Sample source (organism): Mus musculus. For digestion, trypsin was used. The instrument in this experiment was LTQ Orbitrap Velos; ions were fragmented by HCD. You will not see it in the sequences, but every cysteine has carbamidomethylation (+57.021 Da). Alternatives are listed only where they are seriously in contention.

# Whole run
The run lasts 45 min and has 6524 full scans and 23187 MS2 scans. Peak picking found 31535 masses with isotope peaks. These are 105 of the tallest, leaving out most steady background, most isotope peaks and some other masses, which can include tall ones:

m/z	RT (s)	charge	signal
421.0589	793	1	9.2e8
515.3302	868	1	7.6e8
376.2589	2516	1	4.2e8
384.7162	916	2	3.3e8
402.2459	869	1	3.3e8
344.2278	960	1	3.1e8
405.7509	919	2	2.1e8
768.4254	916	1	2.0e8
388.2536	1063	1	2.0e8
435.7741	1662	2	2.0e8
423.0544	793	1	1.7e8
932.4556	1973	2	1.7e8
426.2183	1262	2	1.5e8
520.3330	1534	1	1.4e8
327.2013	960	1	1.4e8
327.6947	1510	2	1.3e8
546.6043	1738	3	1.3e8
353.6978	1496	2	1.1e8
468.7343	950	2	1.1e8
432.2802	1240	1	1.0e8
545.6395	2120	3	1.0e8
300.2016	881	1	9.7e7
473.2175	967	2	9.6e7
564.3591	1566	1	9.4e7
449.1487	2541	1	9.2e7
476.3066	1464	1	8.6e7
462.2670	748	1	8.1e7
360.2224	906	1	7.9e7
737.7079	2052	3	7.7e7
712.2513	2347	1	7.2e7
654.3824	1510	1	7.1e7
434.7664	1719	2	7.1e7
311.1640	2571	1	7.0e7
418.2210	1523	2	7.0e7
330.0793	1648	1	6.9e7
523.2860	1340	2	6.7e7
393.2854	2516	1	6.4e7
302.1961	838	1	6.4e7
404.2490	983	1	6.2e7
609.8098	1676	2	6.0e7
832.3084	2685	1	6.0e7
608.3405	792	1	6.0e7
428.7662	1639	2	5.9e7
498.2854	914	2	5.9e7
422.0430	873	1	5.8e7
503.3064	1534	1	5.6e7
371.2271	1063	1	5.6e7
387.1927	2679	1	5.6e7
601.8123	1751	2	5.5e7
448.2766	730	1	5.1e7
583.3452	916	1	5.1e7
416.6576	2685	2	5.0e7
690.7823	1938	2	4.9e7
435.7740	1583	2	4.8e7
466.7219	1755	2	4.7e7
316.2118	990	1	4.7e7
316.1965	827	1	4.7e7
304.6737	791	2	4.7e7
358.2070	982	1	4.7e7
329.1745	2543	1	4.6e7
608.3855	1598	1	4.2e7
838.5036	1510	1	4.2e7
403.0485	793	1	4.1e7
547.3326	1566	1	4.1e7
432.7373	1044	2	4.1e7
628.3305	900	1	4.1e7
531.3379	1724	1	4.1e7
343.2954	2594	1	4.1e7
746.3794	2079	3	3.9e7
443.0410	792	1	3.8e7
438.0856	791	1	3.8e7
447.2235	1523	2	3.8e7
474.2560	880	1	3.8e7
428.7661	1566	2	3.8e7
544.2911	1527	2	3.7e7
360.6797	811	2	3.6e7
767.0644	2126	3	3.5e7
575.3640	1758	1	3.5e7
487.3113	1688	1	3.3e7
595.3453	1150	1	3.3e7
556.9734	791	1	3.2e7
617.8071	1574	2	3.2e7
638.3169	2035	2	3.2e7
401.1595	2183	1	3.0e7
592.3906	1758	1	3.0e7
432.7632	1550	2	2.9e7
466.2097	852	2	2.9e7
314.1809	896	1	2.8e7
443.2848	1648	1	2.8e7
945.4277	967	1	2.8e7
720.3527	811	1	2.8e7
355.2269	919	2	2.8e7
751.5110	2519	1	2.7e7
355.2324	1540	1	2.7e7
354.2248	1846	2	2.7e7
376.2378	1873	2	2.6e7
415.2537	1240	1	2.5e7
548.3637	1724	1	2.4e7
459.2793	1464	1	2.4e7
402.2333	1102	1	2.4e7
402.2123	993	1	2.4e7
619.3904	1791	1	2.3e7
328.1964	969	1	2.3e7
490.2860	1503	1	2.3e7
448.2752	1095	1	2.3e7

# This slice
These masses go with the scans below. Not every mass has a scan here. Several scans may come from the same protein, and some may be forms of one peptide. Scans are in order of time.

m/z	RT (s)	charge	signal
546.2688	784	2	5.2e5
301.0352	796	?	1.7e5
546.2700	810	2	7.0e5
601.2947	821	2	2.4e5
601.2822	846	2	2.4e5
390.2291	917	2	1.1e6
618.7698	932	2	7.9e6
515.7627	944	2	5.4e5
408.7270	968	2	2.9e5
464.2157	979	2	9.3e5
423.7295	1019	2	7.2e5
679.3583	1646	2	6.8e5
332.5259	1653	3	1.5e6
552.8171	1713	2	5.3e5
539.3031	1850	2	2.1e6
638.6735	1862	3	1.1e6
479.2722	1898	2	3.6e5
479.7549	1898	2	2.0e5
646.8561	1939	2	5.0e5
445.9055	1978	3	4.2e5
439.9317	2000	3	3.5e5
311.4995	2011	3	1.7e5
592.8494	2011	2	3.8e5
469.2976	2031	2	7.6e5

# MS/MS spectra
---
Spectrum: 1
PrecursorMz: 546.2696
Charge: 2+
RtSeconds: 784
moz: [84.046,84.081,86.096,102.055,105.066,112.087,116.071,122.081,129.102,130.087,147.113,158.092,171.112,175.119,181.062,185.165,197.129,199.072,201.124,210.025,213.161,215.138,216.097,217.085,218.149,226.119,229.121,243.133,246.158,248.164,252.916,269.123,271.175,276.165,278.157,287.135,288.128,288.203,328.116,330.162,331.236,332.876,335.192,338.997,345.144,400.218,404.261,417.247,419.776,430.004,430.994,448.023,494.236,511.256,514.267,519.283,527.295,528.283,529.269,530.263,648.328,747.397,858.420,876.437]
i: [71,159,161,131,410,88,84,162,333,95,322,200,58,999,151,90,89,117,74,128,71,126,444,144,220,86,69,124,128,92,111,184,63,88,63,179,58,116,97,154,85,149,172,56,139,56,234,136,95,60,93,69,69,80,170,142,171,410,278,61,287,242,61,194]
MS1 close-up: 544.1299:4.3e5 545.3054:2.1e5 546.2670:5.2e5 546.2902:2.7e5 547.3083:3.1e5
Annotated peaks: 175.12 y1, 276.17 y2, 404.26 y3, 519.28 y4, 648.33 y5, 747.40 y6, 876.44 y7, 216.10 b2, 345.14 b3, 158.09 y1-17, 858.42 y7-18, 494.24 y8-17(2+), 199.07 b2-17, 328.12 b3-17, 84.08 K-17 immonium, 102.06 E immonium, 112.09 R-17 immonium
Best hit: SQEVEDKTR (confidence 99%)
Protein: Kinesin heavy chain isoform 5C (Kif5c, P28738)

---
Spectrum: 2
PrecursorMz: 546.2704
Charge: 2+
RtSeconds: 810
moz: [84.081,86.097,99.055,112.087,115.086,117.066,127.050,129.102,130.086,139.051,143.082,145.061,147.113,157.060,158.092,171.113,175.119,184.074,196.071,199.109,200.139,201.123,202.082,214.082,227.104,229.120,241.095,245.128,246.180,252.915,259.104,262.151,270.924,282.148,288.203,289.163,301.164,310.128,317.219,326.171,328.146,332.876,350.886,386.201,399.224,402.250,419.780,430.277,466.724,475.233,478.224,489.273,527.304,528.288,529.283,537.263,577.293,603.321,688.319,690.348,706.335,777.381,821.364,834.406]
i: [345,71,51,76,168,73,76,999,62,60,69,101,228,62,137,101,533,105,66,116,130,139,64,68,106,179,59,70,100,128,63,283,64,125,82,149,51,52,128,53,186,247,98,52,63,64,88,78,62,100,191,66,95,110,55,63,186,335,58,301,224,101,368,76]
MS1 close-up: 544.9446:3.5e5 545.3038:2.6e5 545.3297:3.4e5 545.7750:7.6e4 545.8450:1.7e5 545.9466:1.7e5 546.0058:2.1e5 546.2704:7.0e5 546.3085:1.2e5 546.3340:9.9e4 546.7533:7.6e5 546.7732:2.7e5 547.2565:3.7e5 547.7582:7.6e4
Annotated peaks: 175.12 y1, 262.15 y2, 478.22 y4, 577.29 y5, 706.34 y6, 821.36 y7, 475.23 y8(2+), 143.08 b2, 386.20 b4, 158.09 y1-17, 466.72 y8-17(2+), 115.09 a2, 537.26 precursor-18(2+), 84.08 K-17 immonium, 112.09 R-17 immonium
Best hit: AAKDEVSESR (confidence 99%)
Protein: Neurofilament light polypeptide (Nefl, P08551)

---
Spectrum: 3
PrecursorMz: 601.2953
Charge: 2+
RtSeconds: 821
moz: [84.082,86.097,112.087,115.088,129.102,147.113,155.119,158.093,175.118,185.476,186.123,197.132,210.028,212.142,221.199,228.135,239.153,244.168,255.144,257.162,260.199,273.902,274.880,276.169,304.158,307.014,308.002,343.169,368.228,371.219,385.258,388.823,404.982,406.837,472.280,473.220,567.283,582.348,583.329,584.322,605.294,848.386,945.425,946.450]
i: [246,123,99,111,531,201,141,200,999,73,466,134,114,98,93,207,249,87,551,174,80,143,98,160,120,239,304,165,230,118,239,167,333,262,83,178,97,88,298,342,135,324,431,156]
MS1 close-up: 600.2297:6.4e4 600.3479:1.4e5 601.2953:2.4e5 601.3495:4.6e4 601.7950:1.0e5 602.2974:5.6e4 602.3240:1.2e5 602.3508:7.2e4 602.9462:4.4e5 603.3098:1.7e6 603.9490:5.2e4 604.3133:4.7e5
Annotated peaks: 175.12 y1, 304.16 y2, 605.29 y5, 848.39 y8, 945.43 y9, 473.22 y9(2+), 186.12 b2, 257.16 b3, 158.09 y1-17, 239.15 b3-18, 84.08 K-17 immonium, 112.09 R-17 immonium
Best hit: GKAPGGEATEER (confidence 99%)
Protein: Isoform 2 of 1-phosphatidylinositol 4,5-bisphosphate phosphodiesterase eta-2 (Plch2, A2AP18-2) (or a close relative)

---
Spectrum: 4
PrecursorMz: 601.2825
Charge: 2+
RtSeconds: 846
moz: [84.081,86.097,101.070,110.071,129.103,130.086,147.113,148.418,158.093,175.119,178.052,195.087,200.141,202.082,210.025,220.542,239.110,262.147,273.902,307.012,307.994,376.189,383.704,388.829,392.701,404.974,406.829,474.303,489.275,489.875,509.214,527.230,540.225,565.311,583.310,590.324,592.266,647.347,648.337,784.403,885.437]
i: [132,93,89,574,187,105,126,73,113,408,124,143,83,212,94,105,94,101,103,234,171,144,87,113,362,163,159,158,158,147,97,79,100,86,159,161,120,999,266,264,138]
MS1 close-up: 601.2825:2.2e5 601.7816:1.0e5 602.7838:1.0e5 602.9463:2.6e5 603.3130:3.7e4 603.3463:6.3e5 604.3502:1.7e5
Annotated peaks: 175.12 y1, 376.19 y4, 489.28 y5, 590.32 y6, 647.35 y7, 784.40 y8, 392.70 y8(2+), 202.08 b2, 158.09 y1-17, 383.70 y8-18(2+), 592.27 precursor-18(2+), 195.09 HG internal, 86.10 L/I immonium, 110.07 H immonium
Best hit: NSDTHGTLGSGR (confidence 99%)
Protein: MAP/microtubule affinity-regulating kinase 4 (Mark4, Q8CIP4)

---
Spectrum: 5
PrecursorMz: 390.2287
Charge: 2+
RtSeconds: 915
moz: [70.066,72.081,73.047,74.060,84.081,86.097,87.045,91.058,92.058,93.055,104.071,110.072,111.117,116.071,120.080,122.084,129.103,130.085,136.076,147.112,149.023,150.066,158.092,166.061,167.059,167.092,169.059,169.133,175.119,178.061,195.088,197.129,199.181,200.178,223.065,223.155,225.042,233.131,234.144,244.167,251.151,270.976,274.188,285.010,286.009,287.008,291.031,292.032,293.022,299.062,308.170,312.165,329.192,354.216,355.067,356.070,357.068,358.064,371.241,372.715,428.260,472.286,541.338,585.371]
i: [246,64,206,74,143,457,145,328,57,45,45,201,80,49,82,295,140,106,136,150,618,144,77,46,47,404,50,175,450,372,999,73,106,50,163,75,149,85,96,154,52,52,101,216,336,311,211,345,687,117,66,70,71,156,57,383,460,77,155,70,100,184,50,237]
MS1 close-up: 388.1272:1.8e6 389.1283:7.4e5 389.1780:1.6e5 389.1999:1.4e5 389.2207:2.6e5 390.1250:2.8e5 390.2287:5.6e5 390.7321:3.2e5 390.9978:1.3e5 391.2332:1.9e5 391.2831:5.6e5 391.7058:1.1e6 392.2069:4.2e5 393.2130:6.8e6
Annotated peaks: 175.12 y1, 274.19 y2, 371.24 y3, 472.29 y4, 585.37 y5, 195.09 b2, 308.17 b3, 158.09 y1-17, 354.22 y3-17, 167.09 a2, 70.07 P immonium, 72.08 V immonium, 74.06 T immonium, 86.10 L/I immonium, 110.07 H immonium
Best hit: GHITPVR (confidence 99%)
Protein: HECT-type E3 ubiquitin transferase (Herc1, E9PZP8)

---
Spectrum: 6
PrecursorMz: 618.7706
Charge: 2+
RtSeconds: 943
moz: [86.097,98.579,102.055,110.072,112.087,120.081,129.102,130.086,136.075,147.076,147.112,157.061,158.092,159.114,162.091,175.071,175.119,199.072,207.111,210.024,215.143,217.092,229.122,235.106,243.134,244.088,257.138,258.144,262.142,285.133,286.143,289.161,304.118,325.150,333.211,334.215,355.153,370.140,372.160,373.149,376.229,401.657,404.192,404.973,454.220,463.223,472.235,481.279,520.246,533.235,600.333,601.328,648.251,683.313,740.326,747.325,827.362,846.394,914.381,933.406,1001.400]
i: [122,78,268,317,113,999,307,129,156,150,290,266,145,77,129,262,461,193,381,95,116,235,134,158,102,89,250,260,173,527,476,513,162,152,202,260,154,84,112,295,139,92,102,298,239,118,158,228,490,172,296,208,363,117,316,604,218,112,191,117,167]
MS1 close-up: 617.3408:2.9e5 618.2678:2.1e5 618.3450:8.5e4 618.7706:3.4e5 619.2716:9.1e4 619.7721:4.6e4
Annotated peaks: 175.12 y1, 289.16 y3, 404.19 y4, 533.24 y5, 648.25 y6, 747.33 y7, 846.39 y8, 175.07 b2, 304.12 b3, 158.09 y1-17, 157.06 b2-18, 147.08 a2, 102.06 E immonium, 112.09 R-17 immonium
Best hit: SSESVVDEDGGR (confidence 99%)
Protein: Microtubule-associated serine/threonine-protein kinase 3 (Mast3, Q3U214)
Looks chimeric with: FSSSSGYGGGSSR (2+), giving 235.11 b2, 463.22 y5, 520.25 y6, 683.31 y7, 827.36 y9

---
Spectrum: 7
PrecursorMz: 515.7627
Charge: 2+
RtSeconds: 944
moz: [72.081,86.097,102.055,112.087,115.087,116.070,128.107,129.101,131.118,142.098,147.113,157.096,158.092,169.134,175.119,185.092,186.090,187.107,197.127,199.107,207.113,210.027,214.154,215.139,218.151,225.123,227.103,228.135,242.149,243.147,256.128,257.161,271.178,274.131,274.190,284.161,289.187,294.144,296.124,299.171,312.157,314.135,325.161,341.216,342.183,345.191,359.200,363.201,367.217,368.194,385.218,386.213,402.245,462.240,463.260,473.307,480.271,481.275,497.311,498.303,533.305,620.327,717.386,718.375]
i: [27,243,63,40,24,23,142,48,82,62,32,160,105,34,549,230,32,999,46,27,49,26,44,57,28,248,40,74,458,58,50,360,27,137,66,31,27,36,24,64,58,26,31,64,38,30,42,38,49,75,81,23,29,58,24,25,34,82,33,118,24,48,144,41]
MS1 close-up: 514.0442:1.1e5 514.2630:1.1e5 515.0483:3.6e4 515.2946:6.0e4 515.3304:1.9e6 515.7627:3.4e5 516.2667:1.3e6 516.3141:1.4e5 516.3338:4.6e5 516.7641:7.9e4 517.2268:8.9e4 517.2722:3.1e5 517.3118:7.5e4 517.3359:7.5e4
Annotated peaks: 175.12 y1, 363.20 y3, 533.31 y5, 620.33 y6, 717.39 y7, 359.20 y7(2+), 185.09 b2, 314.14 b3, 158.09 y1-17, 345.19 y3-18, 296.12 b3-18, 157.10 a2, 256.13 PSA internal, 72.08 V immonium, 102.06 E immonium, 112.09 R-17 immonium
Best hit: SPEPSAVTSR (confidence 99%)
Protein: Striated muscle-specific serine/threonine-protein kinase (Speg, Q62407)

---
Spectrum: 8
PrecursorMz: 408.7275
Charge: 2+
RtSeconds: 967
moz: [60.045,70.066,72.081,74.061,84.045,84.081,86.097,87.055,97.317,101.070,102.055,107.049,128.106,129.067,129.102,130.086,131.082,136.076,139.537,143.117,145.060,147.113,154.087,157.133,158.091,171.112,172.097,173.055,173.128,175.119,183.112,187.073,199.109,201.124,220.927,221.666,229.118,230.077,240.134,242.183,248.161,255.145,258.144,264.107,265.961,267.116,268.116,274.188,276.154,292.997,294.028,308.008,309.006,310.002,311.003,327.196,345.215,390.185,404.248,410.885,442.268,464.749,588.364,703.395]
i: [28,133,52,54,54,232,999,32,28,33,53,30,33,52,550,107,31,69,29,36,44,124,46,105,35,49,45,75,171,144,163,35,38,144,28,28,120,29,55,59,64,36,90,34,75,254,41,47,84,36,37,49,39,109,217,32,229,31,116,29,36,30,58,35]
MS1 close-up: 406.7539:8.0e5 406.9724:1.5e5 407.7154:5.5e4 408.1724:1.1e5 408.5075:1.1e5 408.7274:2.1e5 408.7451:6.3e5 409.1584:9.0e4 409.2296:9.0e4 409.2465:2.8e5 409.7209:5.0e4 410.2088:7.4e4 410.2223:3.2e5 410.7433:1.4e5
Annotated peaks: 147.11 y1, 248.16 y2, 345.22 y3, 258.14 b2, 129.10 y1-18, 130.09 y1-17, 327.20 y3-18, 240.13 b2-18, 70.07 P immonium, 72.08 V immonium, 74.06 T immonium, 84.05 E-18 immonium, 84.08 K-17 immonium, 102.06 E immonium
Best hit: KEVDPTK (confidence 90%)
Protein: Vacuolar protein sorting-associated protein 54 (Vps54, Q5SPW0)

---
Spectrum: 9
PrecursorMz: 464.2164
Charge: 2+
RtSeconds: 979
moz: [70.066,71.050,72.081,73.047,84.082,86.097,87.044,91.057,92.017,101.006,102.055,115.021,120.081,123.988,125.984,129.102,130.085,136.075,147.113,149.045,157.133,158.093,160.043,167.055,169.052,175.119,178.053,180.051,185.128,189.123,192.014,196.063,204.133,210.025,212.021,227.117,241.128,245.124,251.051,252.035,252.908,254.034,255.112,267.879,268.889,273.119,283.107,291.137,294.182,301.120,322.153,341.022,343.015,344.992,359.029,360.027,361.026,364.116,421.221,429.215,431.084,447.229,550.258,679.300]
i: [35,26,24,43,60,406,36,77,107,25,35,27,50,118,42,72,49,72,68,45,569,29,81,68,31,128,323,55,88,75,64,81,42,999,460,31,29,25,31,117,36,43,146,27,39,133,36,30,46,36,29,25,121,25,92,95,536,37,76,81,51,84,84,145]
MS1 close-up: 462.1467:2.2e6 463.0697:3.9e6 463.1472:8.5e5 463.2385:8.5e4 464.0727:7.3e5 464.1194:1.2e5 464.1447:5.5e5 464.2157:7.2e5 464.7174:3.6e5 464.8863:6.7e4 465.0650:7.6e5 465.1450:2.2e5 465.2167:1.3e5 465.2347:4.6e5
Annotated peaks: 175.12 y1, 322.15 y2, 185.13 b2, 158.09 y1-17, 421.22 y3-64, 550.26 y4-64, 679.30 y5-64, 157.13 a2, 86.10 L/I immonium, 102.06 E immonium, 136.08 Y immonium
Best hit: AIEEYM(ox)R (confidence 85%)
Protein: Ras/Rap GTPase-activating protein SynGAP (Syngap1, F6SEU4)

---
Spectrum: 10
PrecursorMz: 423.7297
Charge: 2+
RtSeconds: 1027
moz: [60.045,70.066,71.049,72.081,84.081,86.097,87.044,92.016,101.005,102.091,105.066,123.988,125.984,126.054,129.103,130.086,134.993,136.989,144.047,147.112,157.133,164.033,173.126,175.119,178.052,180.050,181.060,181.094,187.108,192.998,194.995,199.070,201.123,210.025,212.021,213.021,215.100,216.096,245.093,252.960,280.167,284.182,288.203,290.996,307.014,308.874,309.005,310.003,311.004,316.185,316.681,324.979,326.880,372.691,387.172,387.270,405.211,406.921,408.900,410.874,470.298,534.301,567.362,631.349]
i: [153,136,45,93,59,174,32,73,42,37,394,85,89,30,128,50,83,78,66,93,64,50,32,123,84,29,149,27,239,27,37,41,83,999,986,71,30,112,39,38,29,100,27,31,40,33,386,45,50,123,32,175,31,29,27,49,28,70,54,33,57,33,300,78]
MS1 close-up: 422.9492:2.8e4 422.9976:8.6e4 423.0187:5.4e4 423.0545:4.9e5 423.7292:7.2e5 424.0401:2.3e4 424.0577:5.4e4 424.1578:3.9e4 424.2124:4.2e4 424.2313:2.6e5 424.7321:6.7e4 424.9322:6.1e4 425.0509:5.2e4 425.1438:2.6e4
Annotated peaks: 175.12 y1, 288.20 y2, 387.27 y3, 534.30 y4, 631.35 y5, 316.19 y5(2+), 216.10 b2, 567.36 y5-64, 284.18 y5-64(2+), 199.07 b2-17, 60.05 a1, 70.07 P immonium, 72.08 V immonium, 86.10 L/I immonium
Best hit: SQPM(ox)VLR (confidence 99%)
Protein: Ras/Rap GTPase-activating protein SynGAP (Syngap1, F6SEU4)

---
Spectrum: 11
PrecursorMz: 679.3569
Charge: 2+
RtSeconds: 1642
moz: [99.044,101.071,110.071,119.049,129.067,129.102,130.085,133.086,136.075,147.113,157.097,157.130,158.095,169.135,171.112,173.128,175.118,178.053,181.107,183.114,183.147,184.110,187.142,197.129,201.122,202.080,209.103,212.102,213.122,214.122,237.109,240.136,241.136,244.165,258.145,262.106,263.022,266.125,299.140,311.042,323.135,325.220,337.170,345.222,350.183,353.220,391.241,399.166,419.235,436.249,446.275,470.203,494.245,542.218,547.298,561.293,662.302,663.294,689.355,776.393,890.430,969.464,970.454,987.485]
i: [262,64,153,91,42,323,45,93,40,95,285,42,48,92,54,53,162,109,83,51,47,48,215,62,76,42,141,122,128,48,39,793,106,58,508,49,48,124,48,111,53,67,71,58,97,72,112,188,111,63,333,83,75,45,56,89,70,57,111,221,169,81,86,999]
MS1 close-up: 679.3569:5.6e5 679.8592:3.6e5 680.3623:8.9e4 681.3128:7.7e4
Annotated peaks: 175.12 y1, 345.22 y3, 446.28 y4, 561.29 y5, 689.36 y7, 776.39 y8, 890.43 y9, 987.49 y10, 494.25 y10(2+), 157.10 b2, 258.15 b3, 158.10 y1-17, 969.46 y10-18, 970.45 y10-17, 240.14 b3-18, 353.22 b4-18, 129.10 a2, 101.07 GA-28 internal, 129.07 GA internal, 171.11 LG internal, 173.13 VT-28 internal, 183.11 VT-18 internal, 201.12 VT internal, 202.08 NS internal, 212.10 PN internal, 542.22 PNSGAD internal
Best hit: GVTIPNSGADTLGR (confidence 99%)
Protein: HECT-type E3 ubiquitin transferase (Herc1, E9PZP8)

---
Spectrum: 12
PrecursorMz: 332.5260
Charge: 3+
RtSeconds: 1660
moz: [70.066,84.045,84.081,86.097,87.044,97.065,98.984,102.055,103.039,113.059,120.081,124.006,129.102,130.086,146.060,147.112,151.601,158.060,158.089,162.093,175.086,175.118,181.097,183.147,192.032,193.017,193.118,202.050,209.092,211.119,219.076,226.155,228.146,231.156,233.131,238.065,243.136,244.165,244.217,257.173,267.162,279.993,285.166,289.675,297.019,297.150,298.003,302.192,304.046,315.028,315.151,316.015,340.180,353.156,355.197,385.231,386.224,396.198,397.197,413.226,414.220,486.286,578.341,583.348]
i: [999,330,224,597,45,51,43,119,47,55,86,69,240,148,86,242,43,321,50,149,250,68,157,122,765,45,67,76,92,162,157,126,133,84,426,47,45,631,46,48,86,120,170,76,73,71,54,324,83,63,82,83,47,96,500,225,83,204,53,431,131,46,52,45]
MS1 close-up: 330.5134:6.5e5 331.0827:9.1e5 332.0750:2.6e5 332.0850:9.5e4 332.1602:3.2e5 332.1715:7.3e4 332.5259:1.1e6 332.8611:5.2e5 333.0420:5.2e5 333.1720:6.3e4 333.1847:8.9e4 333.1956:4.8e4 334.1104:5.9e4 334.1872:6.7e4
Annotated peaks: 147.11 y1, 244.17 y2, 486.29 y4, 583.35 y5, 228.15 b2, 285.17 b3, 413.23 b4, 129.10 y1-18, 130.09 y1-17, 226.16 y2-18, 355.20 y3-18, 211.12 b2-17, 396.20 b4-17, 257.17 a3, 385.23 a4, 243.14 LE internal, 70.07 P immonium, 84.05 E-18 immonium, 84.08 K-17 immonium, 86.10 L/I immonium, 102.06 E immonium
Best hit: ARGQPLEPK (confidence 99%)

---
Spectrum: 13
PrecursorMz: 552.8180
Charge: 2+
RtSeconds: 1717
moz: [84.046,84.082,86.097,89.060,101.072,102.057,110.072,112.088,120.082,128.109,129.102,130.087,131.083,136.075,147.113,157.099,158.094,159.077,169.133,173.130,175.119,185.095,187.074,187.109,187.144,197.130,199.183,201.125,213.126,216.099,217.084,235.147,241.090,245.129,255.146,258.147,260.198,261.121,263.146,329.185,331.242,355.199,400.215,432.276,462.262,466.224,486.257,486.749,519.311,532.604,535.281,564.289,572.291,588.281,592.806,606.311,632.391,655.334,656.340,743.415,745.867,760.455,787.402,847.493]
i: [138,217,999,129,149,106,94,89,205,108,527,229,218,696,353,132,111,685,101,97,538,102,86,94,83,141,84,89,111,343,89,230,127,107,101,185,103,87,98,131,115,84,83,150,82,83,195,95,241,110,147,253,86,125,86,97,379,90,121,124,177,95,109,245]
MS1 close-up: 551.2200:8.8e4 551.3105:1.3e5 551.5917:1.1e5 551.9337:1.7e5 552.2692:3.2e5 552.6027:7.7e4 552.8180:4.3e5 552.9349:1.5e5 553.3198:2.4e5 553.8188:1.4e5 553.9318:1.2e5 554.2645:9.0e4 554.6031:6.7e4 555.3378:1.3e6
Annotated peaks: 147.11 y1, 260.20 y2, 432.28 y4, 519.31 y5, 632.39 y6, 760.46 y7, 847.49 y8, 159.08 b2, 258.15 b3, 129.10 y1-18, 130.09 y1-17, 743.42 y7-17, 655.33 b7-18, 131.08 a2, 84.05 Q-17 immonium, 86.10 L/I immonium, 101.07 Q immonium
Best hit: TGVSQLSTALK (confidence 99%)
Protein: HECT-type E3 ubiquitin transferase (Herc1, E9PZP8)

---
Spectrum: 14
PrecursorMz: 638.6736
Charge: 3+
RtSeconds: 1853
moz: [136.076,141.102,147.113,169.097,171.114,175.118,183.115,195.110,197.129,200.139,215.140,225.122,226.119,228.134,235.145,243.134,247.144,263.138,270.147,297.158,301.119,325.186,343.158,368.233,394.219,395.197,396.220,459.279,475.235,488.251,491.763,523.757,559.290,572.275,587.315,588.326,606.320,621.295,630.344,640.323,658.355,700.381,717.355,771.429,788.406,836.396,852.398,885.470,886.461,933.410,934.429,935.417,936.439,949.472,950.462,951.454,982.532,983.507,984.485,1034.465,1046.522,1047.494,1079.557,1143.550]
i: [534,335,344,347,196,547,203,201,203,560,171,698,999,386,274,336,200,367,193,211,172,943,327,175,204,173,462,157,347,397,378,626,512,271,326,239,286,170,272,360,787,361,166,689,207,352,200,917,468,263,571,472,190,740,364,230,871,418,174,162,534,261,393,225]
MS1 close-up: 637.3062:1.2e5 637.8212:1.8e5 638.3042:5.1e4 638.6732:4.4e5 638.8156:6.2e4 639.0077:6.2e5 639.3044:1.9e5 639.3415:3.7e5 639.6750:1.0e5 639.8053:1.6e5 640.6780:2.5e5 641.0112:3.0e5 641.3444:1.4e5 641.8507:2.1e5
Annotated peaks: 147.11 y1, 852.40 y7, 949.47 y8, 475.24 y8(2+), 1046.52 y9, 523.76 y9(2+), 1143.55 y10, 169.10 b2, 297.16 b3, 396.22 b4, 559.29 b5, 658.36 b6, 771.43 b7, 885.47 y8-64, 491.76 y9-64(2+), 141.10 a2, 325.19 PQV internal, 488.25 PQVY internal, 587.32 PQVYV internal, 136.08 Y immonium
Best hit: APQVYVLPPPAEEM(ox)TKK (confidence 99%)
Protein: Ig-like domain-containing protein (Q9D8L4)

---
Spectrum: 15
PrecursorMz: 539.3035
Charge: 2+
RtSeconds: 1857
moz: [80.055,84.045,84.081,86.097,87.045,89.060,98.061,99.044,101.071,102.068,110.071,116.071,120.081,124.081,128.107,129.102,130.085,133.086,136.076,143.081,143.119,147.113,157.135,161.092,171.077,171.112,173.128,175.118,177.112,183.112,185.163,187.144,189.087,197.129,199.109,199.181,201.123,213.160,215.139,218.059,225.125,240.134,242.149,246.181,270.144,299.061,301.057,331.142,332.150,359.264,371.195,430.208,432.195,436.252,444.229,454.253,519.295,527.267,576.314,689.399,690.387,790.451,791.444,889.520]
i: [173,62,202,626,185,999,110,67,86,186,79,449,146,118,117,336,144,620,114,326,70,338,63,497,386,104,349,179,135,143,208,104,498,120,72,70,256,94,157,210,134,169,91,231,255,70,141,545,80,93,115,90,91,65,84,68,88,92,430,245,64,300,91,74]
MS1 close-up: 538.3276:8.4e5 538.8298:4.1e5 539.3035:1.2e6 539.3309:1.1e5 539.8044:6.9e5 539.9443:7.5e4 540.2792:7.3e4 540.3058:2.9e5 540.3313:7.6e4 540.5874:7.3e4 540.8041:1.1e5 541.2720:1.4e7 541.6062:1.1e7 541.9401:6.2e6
Annotated peaks: 147.11 y1, 246.18 y2, 576.31 y5, 689.40 y6, 889.52 y8, 189.09 b2, 129.10 y1-18, 130.09 y1-17, 436.25 y8-18(2+), 171.08 b2-18, 371.20 b4-18, 161.09 a2, 331.14 ACV internal, 444.23 LACV internal, 84.08 K-17 immonium, 86.10 L/I immonium
Best hit: TSSLLACVVK (confidence 99%)
Protein: Protein transport protein Sec31B (Sec31b, Q3TZ89)

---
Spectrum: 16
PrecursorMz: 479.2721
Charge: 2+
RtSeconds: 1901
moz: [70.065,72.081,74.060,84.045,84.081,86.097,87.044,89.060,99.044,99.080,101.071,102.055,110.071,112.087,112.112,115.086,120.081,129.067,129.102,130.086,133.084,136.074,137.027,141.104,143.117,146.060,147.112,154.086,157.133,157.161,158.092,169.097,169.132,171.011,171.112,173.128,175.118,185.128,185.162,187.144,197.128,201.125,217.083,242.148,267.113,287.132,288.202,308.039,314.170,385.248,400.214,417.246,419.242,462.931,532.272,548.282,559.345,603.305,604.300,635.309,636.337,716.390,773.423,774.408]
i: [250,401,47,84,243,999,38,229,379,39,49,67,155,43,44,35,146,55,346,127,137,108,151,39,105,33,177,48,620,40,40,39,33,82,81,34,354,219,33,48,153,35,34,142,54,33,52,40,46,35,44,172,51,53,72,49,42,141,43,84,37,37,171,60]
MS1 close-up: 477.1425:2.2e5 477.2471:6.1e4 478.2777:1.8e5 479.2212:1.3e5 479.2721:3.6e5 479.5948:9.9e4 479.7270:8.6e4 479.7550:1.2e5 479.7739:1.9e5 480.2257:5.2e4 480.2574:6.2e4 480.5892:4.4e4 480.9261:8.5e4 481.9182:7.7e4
Annotated peaks: 175.12 y1, 417.25 y3, 532.27 y4, 603.31 y5, 716.39 y6, 773.42 y7, 185.13 b2, 242.15 b3, 158.09 y1-17, 287.13 y2-17, 400.21 y3-17, 157.13 a2, 84.05 E-18 immonium, 86.10 L/I immonium, 102.06 E immonium, 112.09 R-17 immonium
Best hit: ALGLADLER (confidence 99%)
Protein: HECT-type E3 ubiquitin transferase (Herc1, E9PZP8)

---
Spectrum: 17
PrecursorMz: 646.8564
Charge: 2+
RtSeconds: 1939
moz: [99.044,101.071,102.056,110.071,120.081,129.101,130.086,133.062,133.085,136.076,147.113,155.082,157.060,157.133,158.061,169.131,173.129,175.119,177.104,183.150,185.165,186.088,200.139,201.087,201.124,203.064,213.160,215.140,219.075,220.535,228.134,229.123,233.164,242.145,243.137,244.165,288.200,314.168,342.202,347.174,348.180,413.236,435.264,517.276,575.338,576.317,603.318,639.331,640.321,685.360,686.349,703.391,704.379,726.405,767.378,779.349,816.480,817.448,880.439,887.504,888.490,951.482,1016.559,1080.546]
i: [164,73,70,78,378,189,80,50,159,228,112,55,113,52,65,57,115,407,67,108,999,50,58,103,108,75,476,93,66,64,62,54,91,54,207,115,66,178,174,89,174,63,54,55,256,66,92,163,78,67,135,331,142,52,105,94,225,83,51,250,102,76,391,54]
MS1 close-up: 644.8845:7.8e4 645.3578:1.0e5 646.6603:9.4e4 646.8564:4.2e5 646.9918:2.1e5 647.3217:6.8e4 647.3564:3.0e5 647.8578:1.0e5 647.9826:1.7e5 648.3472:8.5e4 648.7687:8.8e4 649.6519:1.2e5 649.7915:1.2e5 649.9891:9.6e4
Annotated peaks: 175.12 y1, 288.20 y2, 435.26 y3, 639.33 y5, 767.38 y6, 1080.55 y9, 213.16 b2, 342.20 b3, 413.24 b4, 887.50 y8-64, 185.17 a2, 314.17 IEA internal, 101.07 Q immonium, 102.06 E immonium, 120.08 F immonium
Best hit: VIEALQGM(ox)FIR (confidence 99%)
Protein: HECT-type E3 ubiquitin transferase (Herc1, E9PZP8)

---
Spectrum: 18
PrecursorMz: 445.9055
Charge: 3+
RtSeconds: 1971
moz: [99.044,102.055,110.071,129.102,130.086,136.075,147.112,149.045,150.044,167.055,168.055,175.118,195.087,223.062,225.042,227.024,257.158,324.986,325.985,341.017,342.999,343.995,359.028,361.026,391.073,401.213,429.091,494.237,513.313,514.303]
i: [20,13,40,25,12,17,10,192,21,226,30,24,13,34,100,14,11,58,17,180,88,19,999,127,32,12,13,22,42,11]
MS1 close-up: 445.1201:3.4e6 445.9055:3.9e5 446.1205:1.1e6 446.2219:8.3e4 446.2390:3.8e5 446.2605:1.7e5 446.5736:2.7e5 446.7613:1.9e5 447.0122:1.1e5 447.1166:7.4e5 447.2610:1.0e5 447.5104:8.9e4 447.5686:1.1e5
Annotated peaks: 175.12 y1, 513.31 y4, 257.16 y4(2+), 195.09 b2, 494.24 b5, 102.06 E immonium, 110.07 H immonium
Best hit: HGLADLSEPQLR (confidence 90%)
Protein: HECT-type E3 ubiquitin transferase (Herc1, E9PZP8)

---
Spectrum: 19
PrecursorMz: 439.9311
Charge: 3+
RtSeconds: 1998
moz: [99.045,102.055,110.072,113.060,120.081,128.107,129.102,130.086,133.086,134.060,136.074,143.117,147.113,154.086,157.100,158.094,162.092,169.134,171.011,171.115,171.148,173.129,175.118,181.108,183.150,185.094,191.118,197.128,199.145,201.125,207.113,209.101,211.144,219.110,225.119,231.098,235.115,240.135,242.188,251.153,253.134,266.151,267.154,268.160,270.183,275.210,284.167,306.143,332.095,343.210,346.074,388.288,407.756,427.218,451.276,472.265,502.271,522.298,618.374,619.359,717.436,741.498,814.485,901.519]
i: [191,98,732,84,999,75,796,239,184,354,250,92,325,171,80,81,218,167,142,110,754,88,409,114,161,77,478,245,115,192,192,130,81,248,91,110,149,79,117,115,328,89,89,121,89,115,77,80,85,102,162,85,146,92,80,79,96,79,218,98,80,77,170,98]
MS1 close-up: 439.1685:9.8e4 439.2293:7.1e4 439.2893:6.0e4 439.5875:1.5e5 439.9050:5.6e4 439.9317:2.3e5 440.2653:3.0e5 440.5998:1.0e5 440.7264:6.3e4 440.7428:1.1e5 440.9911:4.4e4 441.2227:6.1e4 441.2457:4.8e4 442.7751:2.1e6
Annotated peaks: 147.11 y1, 275.21 y2, 388.29 y3, 618.37 y5, 407.76 y7(2+), 901.52 y8, 451.28 y8(2+), 199.15 b2, 270.18 b3, 129.10 y1-18, 130.09 y1-17, 171.15 a2, 242.19 a3, 306.14 AFS internal, 427.22 PVTE internal, 102.06 E immonium, 120.08 F immonium
Best hit: VVAFSPVTELKK (confidence 99%)
Protein: ATP-dependent 6-phosphofructokinase, liver type (Pfkl, P12382)

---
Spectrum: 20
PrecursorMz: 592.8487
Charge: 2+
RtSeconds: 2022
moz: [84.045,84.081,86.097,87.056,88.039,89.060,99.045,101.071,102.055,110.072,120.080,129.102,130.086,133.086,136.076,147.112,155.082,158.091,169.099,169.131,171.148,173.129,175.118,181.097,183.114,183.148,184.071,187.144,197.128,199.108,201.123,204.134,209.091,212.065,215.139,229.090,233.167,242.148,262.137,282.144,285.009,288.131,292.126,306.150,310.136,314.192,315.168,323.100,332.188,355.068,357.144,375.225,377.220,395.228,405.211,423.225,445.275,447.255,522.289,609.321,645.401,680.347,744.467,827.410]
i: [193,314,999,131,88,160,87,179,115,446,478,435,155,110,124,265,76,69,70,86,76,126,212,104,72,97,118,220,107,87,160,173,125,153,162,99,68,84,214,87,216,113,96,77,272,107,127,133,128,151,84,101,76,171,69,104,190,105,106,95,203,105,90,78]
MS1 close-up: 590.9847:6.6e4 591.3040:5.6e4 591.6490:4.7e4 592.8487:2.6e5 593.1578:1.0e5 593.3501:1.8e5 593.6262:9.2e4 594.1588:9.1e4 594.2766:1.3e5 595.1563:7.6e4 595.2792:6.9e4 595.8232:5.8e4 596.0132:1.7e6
Annotated peaks: 147.11 y1, 204.13 y2, 332.19 y3, 445.28 y4, 645.40 y6, 744.47 y7, 129.10 y1-18, 130.09 y1-17, 315.17 y3-17, 314.19 y6-18(2+), 209.09 b2-18, 310.14 b3-18, 423.23 b4-18, 522.29 b5-18, 102.06 a1, 199.11 a2, 84.05 E-18 immonium, 84.08 K-17 immonium, 86.10 L/I immonium, 101.07 Q immonium
Best hit: EPTLVTVLQGK (confidence 99%)
Protein: HECT-type E3 ubiquitin transferase (Herc1, E9PZP8)

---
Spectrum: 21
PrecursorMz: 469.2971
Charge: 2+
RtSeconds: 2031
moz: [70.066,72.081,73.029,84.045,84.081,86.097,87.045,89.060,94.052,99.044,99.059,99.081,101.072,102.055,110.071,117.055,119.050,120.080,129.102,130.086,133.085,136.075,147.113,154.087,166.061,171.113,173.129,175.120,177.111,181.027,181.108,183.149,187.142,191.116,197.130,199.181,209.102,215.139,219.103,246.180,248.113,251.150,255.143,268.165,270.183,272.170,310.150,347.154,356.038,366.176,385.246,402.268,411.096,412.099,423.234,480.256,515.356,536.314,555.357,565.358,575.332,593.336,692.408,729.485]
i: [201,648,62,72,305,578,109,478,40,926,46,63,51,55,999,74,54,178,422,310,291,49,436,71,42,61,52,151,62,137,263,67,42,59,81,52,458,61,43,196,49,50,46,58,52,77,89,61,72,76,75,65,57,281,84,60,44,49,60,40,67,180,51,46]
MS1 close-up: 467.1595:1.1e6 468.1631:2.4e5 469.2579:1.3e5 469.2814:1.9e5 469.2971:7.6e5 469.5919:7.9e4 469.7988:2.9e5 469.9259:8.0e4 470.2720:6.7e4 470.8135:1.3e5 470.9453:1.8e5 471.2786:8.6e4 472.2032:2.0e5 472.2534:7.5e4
Annotated peaks: 147.11 y1, 246.18 y2, 402.27 y4, 515.36 y5, 729.49 y7, 209.10 b2, 310.15 b3, 423.23 b4, 536.31 b5, 593.34 b6, 692.41 b7, 129.10 y1-18, 130.09 y1-17, 385.25 y4-17, 575.33 b6-18, 181.11 a2, 171.11 LG internal, 187.14 TL-28 internal, 197.13 TL-18 internal, 215.14 TL internal, 72.08 V immonium, 84.08 K-17 immonium, 86.10 L/I immonium, 110.07 H immonium
Best hit: HATLLGVVK (confidence 99%)
Protein: HECT-type E3 ubiquitin transferase (Herc1, E9PZP8)

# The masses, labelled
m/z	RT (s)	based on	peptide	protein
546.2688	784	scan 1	SQEVEDKTR	Kif5c
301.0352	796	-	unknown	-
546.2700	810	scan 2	AAKDEVSESR	Nefl
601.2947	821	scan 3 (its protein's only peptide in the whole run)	GKAPGGEATEER	Plch2 (or a close relative) (rests on one peptide)
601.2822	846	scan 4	NSDTHGTLGSGR	Mark4
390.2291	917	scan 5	GHITPVR	Herc1
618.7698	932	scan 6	SSESVVDEDGGR	Mast3
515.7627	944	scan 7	SPEPSAVTSR	Speg
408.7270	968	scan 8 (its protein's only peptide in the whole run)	KEVDPTK	Vps54 (rests on one peptide)
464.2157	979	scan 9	AIEEYM(ox)R	Syngap1
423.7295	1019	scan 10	SQPM(ox)VLR	Syngap1
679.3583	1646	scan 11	GVTIPNSGADTLGR	Herc1
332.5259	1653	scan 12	ARGQPLEPK	-
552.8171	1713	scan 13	TGVSQLSTALK	Herc1
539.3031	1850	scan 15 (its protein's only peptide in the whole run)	TSSLLACVVK	Sec31b (rests on one peptide)
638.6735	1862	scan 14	APQVYVLPPPAEEM(ox)TKK	Ig-like domain-containing protein (Q9D8L4)
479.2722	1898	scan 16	ALGLADLER	Herc1
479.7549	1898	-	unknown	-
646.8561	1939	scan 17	VIEALQGM(ox)FIR	Herc1
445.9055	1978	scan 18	HGLADLSEPQLR	Herc1
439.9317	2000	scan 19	VVAFSPVTELKK	Pfkl
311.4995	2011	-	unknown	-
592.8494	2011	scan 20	EPTLVTVLQGK	Herc1
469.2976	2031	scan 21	HATLLGVVK	Herc1

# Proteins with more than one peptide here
- Scans 5, 11, 13, 16, 17, 18, 20 and 21: 8 peptides of HECT-type E3 ubiquitin transferase (Herc1, E9PZP8). These scans cover residues 231-244, 607-617, 1802-1812, 2284-2295, 2329-2337, 2581-2589, 3743-3749 and 4331-4341 of its 4859 residues.
- Scans 9 and 10: 2 peptides of Ras/Rap GTPase-activating protein SynGAP (Syngap1, F6SEU4). These scans cover residues 493-499 and 743-749 of its 1340 residues.